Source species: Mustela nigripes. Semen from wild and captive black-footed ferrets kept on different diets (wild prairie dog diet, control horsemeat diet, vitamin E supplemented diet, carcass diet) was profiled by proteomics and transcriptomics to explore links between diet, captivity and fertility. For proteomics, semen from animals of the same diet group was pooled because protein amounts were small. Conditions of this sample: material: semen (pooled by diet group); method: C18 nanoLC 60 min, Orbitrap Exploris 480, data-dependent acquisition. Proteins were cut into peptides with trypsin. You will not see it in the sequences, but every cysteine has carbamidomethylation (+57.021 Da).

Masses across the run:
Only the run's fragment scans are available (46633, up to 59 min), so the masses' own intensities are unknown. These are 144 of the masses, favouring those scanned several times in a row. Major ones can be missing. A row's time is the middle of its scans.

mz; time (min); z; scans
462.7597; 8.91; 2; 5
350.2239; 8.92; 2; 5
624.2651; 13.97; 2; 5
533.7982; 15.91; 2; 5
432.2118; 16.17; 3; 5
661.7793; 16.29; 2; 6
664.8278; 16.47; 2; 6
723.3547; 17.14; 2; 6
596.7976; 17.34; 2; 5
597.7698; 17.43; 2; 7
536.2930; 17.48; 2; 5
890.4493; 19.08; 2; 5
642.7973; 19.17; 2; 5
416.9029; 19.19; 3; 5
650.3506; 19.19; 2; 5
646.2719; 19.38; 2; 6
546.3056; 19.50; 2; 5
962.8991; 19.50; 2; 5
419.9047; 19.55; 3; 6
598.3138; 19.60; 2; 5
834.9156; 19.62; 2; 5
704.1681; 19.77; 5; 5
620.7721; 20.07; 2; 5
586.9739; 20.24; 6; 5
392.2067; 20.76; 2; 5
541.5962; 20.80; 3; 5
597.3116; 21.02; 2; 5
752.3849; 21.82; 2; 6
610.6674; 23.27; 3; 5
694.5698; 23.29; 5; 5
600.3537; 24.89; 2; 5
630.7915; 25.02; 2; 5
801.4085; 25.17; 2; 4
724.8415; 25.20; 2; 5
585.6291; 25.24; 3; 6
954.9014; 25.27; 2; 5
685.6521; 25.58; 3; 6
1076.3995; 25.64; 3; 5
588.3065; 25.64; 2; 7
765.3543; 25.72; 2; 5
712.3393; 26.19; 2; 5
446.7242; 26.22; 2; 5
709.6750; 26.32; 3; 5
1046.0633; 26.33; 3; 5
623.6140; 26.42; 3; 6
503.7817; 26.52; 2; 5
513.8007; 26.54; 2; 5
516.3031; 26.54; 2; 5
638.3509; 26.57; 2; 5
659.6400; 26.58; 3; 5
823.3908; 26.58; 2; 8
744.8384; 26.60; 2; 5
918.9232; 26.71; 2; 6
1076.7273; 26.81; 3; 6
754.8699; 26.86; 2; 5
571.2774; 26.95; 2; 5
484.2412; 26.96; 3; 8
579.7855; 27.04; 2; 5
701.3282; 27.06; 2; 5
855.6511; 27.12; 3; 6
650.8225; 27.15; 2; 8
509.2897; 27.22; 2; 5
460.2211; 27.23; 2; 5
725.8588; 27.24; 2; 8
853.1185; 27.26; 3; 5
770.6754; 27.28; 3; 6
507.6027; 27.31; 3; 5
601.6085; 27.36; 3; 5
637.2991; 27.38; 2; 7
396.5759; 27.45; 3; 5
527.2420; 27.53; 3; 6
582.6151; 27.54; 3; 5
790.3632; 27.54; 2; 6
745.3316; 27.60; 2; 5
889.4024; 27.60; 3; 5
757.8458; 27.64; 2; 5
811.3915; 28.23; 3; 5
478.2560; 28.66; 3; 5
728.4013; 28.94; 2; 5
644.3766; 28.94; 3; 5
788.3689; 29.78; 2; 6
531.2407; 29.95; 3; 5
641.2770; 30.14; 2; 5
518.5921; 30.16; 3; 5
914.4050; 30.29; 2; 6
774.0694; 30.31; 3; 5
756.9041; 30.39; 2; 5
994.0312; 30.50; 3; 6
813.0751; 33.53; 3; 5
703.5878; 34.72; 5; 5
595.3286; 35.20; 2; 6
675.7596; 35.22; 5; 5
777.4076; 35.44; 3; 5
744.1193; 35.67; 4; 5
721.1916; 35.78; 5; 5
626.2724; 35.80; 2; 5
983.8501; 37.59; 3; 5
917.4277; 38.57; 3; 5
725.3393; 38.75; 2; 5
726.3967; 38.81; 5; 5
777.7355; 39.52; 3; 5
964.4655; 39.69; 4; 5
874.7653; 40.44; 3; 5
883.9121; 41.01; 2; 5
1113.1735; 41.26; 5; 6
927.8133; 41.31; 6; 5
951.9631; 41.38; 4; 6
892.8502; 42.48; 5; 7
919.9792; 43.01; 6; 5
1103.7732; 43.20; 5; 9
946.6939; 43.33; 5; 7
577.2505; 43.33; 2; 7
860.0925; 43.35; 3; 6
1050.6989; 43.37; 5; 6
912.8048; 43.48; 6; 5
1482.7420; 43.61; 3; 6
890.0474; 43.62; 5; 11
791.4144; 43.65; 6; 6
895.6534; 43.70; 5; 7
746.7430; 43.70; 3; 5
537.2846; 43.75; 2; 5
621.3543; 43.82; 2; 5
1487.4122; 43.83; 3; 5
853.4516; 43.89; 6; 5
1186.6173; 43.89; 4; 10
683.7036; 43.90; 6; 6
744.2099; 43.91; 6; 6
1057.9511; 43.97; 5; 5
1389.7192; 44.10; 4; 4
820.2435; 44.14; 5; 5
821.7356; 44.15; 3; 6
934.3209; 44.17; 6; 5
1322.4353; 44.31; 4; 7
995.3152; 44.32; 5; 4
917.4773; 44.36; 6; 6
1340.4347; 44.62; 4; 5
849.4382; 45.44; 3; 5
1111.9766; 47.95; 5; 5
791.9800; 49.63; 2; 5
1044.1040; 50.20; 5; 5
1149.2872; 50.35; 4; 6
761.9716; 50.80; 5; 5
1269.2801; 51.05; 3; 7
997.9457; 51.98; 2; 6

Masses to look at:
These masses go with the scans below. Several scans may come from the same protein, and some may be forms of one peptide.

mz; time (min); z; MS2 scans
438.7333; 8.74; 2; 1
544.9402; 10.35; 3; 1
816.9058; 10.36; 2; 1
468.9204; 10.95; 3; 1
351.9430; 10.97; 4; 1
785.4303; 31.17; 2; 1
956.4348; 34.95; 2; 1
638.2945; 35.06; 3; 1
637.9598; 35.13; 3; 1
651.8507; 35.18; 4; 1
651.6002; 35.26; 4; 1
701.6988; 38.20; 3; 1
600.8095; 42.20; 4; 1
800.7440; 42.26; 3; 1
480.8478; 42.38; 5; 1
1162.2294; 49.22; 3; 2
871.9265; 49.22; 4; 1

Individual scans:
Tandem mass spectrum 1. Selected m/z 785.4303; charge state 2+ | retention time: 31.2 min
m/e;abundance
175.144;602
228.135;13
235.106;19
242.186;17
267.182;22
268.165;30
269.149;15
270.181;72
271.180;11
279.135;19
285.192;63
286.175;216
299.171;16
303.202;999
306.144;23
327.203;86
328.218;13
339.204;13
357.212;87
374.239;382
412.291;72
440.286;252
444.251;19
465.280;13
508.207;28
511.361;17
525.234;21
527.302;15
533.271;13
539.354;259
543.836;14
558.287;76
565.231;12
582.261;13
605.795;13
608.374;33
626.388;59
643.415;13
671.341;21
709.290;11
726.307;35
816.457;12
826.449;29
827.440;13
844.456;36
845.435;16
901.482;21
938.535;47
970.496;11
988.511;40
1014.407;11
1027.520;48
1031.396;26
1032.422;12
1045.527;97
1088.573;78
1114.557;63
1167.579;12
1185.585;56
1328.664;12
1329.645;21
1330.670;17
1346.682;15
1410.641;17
Peak identities: y5 558.287, y9 938.535, b3 306.144, b2 235.106, b5 533.271
Call: YAAVQVPIAVPADQK - high

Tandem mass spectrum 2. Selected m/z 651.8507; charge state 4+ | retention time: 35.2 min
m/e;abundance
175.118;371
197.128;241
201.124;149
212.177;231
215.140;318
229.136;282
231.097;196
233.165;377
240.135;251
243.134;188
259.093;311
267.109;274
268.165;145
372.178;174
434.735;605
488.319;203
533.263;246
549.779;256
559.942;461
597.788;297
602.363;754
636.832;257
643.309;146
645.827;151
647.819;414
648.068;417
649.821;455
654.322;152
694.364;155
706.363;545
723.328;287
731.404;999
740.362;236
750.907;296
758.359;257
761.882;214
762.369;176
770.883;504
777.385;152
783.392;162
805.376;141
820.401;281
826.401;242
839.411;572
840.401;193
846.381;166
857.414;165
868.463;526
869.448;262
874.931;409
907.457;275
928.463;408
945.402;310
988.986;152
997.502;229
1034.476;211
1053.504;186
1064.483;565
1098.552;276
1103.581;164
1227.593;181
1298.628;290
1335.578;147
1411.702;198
Peak identities: nothing assigned
Call: unknown

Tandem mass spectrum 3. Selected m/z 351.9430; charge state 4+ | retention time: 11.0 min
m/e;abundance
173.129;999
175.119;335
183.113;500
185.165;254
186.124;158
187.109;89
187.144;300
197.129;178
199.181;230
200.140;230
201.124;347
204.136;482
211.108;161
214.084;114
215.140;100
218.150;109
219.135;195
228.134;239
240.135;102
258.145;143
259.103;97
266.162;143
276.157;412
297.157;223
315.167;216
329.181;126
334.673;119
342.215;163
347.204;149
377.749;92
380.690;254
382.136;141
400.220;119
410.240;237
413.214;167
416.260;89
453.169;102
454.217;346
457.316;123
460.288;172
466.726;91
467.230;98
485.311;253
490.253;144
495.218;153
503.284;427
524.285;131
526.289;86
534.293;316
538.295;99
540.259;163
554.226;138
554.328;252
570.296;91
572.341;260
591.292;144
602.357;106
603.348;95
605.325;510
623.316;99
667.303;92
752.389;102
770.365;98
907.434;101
Peak identities: y2 276.157, y7++ 454.217, a2 185.165, y3 413.214, y9++ 540.259, y2-H2O 258.145, y7 907.434, y5-H2O 623.316, y6 770.365, y4 526.289
Call: VLITAHEDIHKE - high

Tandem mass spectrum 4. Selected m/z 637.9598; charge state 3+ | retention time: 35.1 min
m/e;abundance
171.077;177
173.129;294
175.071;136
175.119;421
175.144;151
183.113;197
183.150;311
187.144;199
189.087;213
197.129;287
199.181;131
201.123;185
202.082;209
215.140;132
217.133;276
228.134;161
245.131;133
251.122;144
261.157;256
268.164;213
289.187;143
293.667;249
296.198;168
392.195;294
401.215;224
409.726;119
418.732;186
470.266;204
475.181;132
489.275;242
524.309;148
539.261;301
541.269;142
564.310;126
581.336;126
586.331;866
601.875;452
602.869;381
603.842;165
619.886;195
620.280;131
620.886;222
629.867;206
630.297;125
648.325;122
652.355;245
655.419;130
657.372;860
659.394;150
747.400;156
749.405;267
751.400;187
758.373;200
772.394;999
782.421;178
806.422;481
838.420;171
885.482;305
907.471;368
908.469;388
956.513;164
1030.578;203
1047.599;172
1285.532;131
Peak identities: y7 806.422, y8 M+1 908.469, y8 907.471, y4 539.261, y3 392.195, y6 749.405, y2 261.157, y5 652.355, b2 189.087, b2-H2O 171.077
Call: STDTEEDNITGPLFMNK - very high

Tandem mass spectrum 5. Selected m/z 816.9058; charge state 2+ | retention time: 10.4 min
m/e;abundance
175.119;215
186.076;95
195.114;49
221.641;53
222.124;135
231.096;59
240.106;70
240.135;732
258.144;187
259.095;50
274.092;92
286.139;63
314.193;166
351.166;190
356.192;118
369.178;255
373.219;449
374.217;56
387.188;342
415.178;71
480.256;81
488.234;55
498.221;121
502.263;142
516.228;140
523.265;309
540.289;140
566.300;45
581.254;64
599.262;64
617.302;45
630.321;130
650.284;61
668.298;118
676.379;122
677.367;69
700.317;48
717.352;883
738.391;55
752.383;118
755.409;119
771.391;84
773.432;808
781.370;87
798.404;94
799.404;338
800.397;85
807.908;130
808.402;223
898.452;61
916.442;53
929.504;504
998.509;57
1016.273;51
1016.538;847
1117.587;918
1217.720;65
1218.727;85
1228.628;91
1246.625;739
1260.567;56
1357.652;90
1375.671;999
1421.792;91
Peak identities: y12 1375.671, y10 1117.587, y6 717.352, y9 1016.538, y11 1246.625, b2-H2O 240.135, y8 929.504, y3 373.219, b3 387.188, b3-H2O 369.178, precursor-NH3++ 808.402, y1 175.119, b2 258.144, y4 502.263, b4 516.228, precursor-H2O++ 807.908, y5 630.321, b4-H2O 498.221, y13++ 752.383, y3-NH3 356.192, y7-H2O 798.404, y11-H2O 1228.628, b12 1357.652, b5-H2O 599.262, b8-H2O 898.452, internal ET 231.096, a4 488.234
Call: EKEETSIVSQEPTR - very high

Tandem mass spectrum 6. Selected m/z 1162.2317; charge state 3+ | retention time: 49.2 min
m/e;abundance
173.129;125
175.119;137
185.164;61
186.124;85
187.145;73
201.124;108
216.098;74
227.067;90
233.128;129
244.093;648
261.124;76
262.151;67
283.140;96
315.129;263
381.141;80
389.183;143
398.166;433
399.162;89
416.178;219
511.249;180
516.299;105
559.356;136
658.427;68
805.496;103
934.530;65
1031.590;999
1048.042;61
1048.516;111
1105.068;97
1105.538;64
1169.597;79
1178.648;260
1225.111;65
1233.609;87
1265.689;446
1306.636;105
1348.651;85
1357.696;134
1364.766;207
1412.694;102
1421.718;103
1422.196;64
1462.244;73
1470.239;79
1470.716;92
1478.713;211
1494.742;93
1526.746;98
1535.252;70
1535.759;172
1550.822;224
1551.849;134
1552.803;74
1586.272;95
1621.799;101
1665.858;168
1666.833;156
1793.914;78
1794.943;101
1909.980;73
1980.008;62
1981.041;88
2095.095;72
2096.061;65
Peak identities: y9 1031.590, b2 244.093, y11 1265.689, b4-H2O 398.166, b3 315.129, y10 1178.648, y14 1550.822, b4 416.178, y26++ 1478.713, y12 1364.766, b5-H2O 511.249, y27++ M+1 1535.759, y15 1665.858, y1 175.119, y5 559.356, internal SL-CO 173.129, internal SL 201.124, y23++ 1306.636, y9++ 516.299, y7 805.496, y25-NH3++ 1412.694, y27-NH3++ 1526.746, b2-NH3 227.067, y24-NH3++ 1348.651, y16 1793.914, a2 216.098, y27++ 1535.252, y6 658.427, y8 934.530, y18 1980.008
Call: DQATIDQTFQELDADKDGEVSFPEFVSLLAR - very high

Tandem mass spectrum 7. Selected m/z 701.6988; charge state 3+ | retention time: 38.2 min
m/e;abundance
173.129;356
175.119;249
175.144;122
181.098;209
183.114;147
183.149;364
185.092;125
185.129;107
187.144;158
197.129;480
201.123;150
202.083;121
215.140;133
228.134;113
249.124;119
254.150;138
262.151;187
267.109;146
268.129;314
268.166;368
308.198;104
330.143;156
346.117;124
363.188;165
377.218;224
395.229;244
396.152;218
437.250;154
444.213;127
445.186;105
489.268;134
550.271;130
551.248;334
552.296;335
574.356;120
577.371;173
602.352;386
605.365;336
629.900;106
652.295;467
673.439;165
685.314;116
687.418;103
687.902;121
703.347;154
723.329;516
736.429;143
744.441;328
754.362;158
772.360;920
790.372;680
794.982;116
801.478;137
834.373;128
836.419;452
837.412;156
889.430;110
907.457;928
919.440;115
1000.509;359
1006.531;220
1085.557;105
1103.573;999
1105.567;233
Peak identities: y11 1103.573, y9 907.457, b7-H2O 772.360, b7 790.372, y7 723.329, internal PV 197.129, y6 652.295, y8 836.419, internal PVA 268.166, b9 1000.509, internal LS-CO 173.129, internal PPLSPI 605.365, y11++ 552.296, y5 551.248, internal PPLS 395.229, y10 1006.531, b3 396.152, y3 363.188, b6 703.347, internal LS 201.123, internal LS-H2O 183.114, b2 267.109, b8++ 444.213, internal SP 185.092, internal AL 185.129, y11-H2O 1085.557, internal PPL 308.198
Call: EHEPPLSPIPVALATGMSEK - very high

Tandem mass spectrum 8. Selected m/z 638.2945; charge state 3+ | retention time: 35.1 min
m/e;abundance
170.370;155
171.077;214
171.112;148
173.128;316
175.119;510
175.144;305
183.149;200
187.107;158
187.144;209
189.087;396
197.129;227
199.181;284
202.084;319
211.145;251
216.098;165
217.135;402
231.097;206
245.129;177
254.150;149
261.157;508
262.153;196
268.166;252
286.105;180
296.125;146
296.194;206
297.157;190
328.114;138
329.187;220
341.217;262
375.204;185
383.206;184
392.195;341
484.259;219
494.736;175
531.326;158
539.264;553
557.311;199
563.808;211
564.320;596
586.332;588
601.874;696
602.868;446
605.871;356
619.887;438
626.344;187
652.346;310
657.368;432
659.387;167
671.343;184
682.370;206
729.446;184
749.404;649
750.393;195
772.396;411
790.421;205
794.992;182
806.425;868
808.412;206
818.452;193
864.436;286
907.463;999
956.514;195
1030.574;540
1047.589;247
Peak identities: y8 907.463, y7 806.425, y6 749.404, y4 539.264, y2 261.157, b2 189.087, y3 392.195, y5 652.346, internal GPL 268.166, b2-H2O 171.077, y6++ 375.204, b3-H2O 286.105
Call: STDTEEDNITGPLFMNK picked at isotope +1 - very high

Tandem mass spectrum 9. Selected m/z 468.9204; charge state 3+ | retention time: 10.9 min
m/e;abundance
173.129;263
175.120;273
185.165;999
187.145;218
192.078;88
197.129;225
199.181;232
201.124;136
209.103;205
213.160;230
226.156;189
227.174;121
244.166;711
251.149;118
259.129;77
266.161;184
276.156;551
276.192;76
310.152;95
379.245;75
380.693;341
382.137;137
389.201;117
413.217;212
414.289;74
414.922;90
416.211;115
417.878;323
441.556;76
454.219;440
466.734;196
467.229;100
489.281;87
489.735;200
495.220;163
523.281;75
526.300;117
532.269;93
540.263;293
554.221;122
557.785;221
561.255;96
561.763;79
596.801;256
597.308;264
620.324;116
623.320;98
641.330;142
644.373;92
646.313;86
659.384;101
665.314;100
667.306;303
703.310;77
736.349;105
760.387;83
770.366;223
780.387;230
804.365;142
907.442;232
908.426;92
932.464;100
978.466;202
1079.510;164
Same neutral mass as scan 3, at another charge and at about the same time. Recurring here: scan 3's y2, y3, y4, y6, y7, y7++ and y9++.
Peak identities: a2 185.165, y2 276.156, y7++ 454.219, y9++ 540.263, y10++ M+1 597.308, y10++ 596.801, y7 907.442, b2 213.160, y6 770.366, y3 413.217, y8 978.466, y8++ 489.735, y9 1079.510, internal HEDI 495.220, y5 641.330, internal HED 382.137, y4 526.300, y5-H2O 623.320, internal TAH 310.152, y2-NH3 259.129, internal IHK 379.245
Call: VLITAHEDIHKE - very high

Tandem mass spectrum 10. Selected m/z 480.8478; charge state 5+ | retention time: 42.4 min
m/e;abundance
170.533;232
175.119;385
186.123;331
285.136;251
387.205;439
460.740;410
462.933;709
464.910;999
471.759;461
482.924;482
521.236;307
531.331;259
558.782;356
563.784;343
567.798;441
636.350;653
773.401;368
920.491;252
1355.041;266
Peak identities: y5 636.350, y6++ 387.205, y7++ 460.740, y1 175.119, y6 773.401, y9-NH3++ 558.782, b9++ 521.236
Call: TKLEDHMEGIINVFHQFSVR - high

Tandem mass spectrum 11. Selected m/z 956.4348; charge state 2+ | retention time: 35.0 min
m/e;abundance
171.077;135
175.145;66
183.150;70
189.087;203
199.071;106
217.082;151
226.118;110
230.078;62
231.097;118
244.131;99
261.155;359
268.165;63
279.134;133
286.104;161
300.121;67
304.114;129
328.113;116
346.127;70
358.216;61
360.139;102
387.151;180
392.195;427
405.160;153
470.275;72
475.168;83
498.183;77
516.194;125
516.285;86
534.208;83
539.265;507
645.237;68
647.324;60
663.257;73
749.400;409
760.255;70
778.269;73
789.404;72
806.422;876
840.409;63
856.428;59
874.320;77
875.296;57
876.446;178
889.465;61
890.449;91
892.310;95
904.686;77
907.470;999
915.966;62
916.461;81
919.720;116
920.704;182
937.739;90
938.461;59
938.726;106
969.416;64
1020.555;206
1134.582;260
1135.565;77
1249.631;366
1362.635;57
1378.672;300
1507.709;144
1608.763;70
The same neutral mass as scan 4, in a different charge state and at about the same time. The peaks in common include that scan's b2, y2, y3, y4, y6, y7 and y8.
Peak identities: y8 907.470, y7 806.422, y4 539.265, y3 392.195, y6 749.400, y11 1249.631, y2 261.155, y12 1378.672, y10 1134.582, y9 1020.555, b2 189.087, b4-H2O 387.151, b3-H2O 286.104, b4 405.160, internal TD 217.082, y13 1507.709, b2-H2O 171.077, b3 304.114, b5-H2O 516.194, internal TE 231.097, internal DTE-H2O 328.113, internal TD-H2O 199.071, internal TEE 360.139, y2-NH3 244.131, b8 892.310, y8-NH3 890.449, internal DTEE 475.168, b5 534.208, b7 778.269, b6 663.257, y7-NH3 789.404, internal DTE 346.127, y14 1608.763, b7-H2O 760.255, b6-H2O 645.237, internal GPL 268.165, internal DN 230.078, y8-H2O 889.465, b8-NH3 875.296
Call: STDTEEDNITGPLFMNK - very high

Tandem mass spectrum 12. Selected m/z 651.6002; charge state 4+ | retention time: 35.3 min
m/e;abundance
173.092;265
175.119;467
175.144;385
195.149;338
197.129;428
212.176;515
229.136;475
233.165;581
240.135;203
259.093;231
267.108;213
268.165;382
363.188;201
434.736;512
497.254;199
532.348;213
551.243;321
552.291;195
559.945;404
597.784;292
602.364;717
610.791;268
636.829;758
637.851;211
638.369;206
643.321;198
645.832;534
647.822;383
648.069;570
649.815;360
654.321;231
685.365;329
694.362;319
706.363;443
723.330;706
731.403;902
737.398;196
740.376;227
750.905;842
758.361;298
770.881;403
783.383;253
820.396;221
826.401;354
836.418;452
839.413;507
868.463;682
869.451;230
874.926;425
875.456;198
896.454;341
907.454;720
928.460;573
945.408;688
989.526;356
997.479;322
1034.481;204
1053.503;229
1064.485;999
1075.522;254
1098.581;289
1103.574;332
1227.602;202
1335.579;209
Relative to scan 7, this peptide measures about 500.30 Da heavier. The peaks in common include that scan's y3, y5, y7, y8, y9, y11 and y11++. Moved by the same mass, divided by the ion's charge: that scan's b3 to 896.454 (b8 here), b8++ to 694.362 (b13++ here).
Peak identities: b14++ 750.905, b12-H2O++ 636.829, y9 907.454, y7 723.330, b12++ 645.832, y8 836.418, internal PVA 268.165, b8 896.454, y11 1103.574, b13-H2O++ 685.365, y5 551.243, b13++ 694.362, b2 173.092, y3 363.188, b9++ 497.254, y11++ 552.291
Call: TASLKEHEPPLSPIPVALATGMSEK - high
Looks chimeric with: KEELEEVAHELAETEHENTVLR [z=4] - y1 175.119, y5 602.364, y6 731.403, y7 868.463, b8 928.460, y10 1227.602

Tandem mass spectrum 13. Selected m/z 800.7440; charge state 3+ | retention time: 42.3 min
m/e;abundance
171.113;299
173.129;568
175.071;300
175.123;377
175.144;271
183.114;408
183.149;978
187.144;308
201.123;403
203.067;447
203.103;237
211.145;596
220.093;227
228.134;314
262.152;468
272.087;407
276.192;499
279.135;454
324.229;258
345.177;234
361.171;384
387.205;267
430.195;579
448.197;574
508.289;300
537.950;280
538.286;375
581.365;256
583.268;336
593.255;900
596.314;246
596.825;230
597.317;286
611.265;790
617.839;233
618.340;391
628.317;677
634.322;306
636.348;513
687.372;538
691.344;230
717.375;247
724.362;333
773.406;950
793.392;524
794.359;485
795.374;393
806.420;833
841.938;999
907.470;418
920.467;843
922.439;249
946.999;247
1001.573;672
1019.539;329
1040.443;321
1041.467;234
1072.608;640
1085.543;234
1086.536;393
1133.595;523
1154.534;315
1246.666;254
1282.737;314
Same neutral mass as scan 10, in a different charge state and at about the same time. Shared peaks include scan 10's y5, y6 and y6++.
Peak identities: y6 773.406, y7 920.467, y9 1133.595, y5 636.348, y15++ 907.470, y5-H2O 618.340, b6 724.362, y8 1019.539, b10 1154.534, b11++ 634.322, y4 508.289, y6++ 387.205, y10 1246.666, b9 1041.467, b12++ 691.344
Call: TKLEDHMEGIINVFHQFSVR - very high

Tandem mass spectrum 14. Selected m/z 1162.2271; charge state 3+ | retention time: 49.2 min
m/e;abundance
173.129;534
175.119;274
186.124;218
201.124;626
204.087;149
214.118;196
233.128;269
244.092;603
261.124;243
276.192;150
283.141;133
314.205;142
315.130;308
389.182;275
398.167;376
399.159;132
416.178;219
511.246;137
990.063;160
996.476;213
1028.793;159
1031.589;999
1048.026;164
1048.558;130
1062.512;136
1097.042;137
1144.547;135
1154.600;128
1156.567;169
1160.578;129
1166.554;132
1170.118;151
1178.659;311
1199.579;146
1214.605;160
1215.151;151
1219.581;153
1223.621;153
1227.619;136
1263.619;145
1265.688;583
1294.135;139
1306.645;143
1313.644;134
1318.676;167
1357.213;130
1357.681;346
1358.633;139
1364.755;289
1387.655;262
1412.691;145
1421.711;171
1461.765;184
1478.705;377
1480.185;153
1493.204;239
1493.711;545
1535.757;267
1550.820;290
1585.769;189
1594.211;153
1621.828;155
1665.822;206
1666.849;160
Same precursor as scan 6 and at about the same time. The peaks in common include that scan's y1, y9, y10, y11, y12, y14, y23++ and y26++.
Peak identities: y9 1031.589, internal SL 201.124, b2 244.092, y11 1265.688, internal SL-CO 173.129, y26++ 1478.705, b4-H2O 398.167, y10 1178.659, b3 315.130, y14 1550.820, y12 1364.755, y1 175.119, b4 416.178, y28++ 1585.769, y19++ 1048.026, y25-NH3++ 1412.691, y23++ 1306.645, internal SLL 314.205, b5-H2O 511.246, y21-NH3++ 1160.578
Call: DQATIDQTFQELDADKDGEVSFPEFVSLLAR - high

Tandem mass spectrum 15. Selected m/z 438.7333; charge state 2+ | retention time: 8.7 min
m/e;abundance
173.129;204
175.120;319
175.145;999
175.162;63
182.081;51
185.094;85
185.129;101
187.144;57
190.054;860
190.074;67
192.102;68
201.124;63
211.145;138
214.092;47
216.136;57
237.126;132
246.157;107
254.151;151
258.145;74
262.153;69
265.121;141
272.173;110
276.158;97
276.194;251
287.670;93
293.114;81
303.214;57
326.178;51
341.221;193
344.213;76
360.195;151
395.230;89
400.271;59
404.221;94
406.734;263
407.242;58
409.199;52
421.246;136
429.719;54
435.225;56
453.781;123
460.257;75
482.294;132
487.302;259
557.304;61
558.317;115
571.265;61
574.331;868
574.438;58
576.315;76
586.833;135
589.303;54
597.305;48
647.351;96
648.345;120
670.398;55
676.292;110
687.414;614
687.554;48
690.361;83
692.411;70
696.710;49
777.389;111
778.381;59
Peak identities: y5 574.331, b1 190.054, y6 687.414, y1 175.120, precursor-CH4SO++ 406.734, y4 487.302, y2 272.173, y5++ 287.670, y6++ 344.213, y5-NH3 557.304, y3 400.271, y6-NH3 670.398
Call: [Acetyl]-M[Oxidation]ISSKPR - very high

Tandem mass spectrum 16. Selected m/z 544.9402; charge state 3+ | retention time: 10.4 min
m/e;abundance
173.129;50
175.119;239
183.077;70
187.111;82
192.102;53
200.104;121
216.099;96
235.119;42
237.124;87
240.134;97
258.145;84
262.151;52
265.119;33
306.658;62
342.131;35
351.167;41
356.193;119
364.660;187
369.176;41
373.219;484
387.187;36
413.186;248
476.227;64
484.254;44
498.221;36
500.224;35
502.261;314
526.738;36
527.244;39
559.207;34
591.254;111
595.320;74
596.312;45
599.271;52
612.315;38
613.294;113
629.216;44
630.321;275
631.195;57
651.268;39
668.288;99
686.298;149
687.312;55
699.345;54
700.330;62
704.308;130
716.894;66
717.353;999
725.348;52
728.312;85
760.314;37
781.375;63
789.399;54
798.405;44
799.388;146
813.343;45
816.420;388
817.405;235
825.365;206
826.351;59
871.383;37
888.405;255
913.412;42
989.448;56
Same neutral mass as scan 5, at another charge and at about the same time. The peaks in common include scan 5's b2, b3, y1, y3, y4, y5 and y6.
Peak identities: y6 717.353, y3 373.219, y7 816.420, y4 502.261, y5 630.321, y1 175.119, b6-H2O 686.298, b7-H2O 799.388, b6 704.308, y3-NH3 356.193, y5-NH3 613.294, b2-H2O 240.134, internal SQ 216.099, b2 258.145, y3++ 187.111, y6-NH3 700.330, y5-H2O++ 306.658, y6-H2O 699.345, b5-H2O 599.271, y7-H2O 798.405, y4-H2O 484.254, b3-H2O 369.176, y5-H2O 612.315, b3 387.187, b4-H2O 498.221
Call: EKEETSIVSQEPTR - very high

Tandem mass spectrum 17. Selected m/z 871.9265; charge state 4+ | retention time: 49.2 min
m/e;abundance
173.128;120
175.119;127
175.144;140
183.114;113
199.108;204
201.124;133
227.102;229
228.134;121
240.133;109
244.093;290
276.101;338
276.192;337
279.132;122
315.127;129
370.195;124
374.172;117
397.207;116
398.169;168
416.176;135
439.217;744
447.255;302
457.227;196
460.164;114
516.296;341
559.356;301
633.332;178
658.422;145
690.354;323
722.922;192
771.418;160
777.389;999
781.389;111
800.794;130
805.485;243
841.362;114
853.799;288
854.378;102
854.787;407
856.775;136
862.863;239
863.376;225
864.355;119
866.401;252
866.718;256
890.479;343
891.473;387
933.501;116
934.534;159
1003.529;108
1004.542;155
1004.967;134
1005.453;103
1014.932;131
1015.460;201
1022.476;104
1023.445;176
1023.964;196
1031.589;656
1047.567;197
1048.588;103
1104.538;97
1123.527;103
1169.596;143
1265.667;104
The same neutral mass as scan 6, at another charge and at about the same time. Shared peaks include scan 6's y1, y5, y6, y7, y8, y9, y9++ and y11.
Peak identities: y9 1031.589, y9++ 516.296, internal FVSL 447.255, y5 559.356, b2 244.093, y7 805.485, b4-H2O 398.169, y8 934.534, y6 658.422, b4 416.176, b3 315.127, y1 175.119, internal FPE 374.172, y11 1265.667
Call: DQATIDQTFQELDADKDGEVSFPEFVSLLAR - high

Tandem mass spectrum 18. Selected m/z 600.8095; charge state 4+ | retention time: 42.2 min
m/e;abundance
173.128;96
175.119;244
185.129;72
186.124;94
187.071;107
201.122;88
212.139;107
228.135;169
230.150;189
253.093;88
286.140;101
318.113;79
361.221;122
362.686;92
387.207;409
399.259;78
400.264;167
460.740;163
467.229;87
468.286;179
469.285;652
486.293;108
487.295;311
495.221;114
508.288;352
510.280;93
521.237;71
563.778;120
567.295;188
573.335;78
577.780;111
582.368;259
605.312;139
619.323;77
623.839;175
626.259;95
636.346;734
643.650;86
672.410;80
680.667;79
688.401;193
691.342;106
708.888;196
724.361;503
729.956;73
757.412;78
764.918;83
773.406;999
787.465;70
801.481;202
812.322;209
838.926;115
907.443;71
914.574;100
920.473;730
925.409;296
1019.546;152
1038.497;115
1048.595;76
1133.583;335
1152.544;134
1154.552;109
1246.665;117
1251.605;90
Same neutral mass as scan 13, at another charge and at about the same time. The peaks in common include scan 13's y4, y5, y6, y6++, y7, y8, y9 and y10.
Peak identities: y6 773.406, y5 636.346, y7 920.473, b6 724.361, y6++ 387.207, y4 508.288, y9 1133.583, y1 175.119, y12++ 708.888, b2 230.150, y9++ 567.295, y10++ 623.839, internal IN 228.135, y7++ 460.740, y8 1019.546, y15+++ 605.312, y3 361.221, y10 1246.665, y14++ 838.926, internal LEDH 495.221, b10++ 577.780, b10 1154.552, internal EG 187.071, b2-H2O 212.139, b12++ 691.342, y8++ 510.280, b6++ 362.686, internal DH 253.093, y16+++ 643.650, b17+++ 680.667, internal MEG 318.113, y5-NH3 619.323, b9++ 521.237
Call: TKLEDHMEGIINVFHQFSVR - very high

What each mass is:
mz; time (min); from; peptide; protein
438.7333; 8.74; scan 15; [Acetyl]-M[Oxidation]ISSKPR; CABYR
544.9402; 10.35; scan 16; EKEETSIVSQEPTR; CABYR
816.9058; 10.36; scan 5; EKEETSIVSQEPTR; CABYR
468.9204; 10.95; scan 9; VLITAHEDIHKE; S100A12
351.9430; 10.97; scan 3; VLITAHEDIHKE; S100A12
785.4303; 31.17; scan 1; YAAVQVPIAVPADQK; CABYR
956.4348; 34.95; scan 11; STDTEEDNITGPLFMNK; CABYR
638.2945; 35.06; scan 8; STDTEEDNITGPLFMNK picked at isotope +1; CABYR
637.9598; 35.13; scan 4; STDTEEDNITGPLFMNK; CABYR
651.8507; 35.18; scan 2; no label; -
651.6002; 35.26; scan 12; TASLKEHEPPLSPIPVALATGMSEK; CABYR
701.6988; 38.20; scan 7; EHEPPLSPIPVALATGMSEK; CABYR
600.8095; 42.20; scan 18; TKLEDHMEGIINVFHQFSVR; S100A12
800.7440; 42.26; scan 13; TKLEDHMEGIINVFHQFSVR; S100A12
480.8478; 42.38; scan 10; TKLEDHMEGIINVFHQFSVR; S100A12
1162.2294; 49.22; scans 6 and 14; DQATIDQTFQELDADKDGEVSFPEFVSLLAR; S100A12
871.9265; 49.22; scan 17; DQATIDQTFQELDADKDGEVSFPEFVSLLAR; S100A12

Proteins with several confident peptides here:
- Scans 1, 4, 5, 7, 8, 11, 12, 15 and 16: 6 peptides of Calcium-binding tyrosine phosphorylation-regulated protein (CABYR, A0A8U0NMW7, Mustela putorius). These scans cover residues 1-7, 86-99, 103-119, 328-352 and 598-612 of its 685 residues.
- Scans 3, 6, 9, 10, 13, 14, 17 and 18: 3 peptides of Protein S100-A12 (S100A12, M3YAF5, Mustela putorius). These scans cover residues 2-21 and 50-92 of its 92 residues.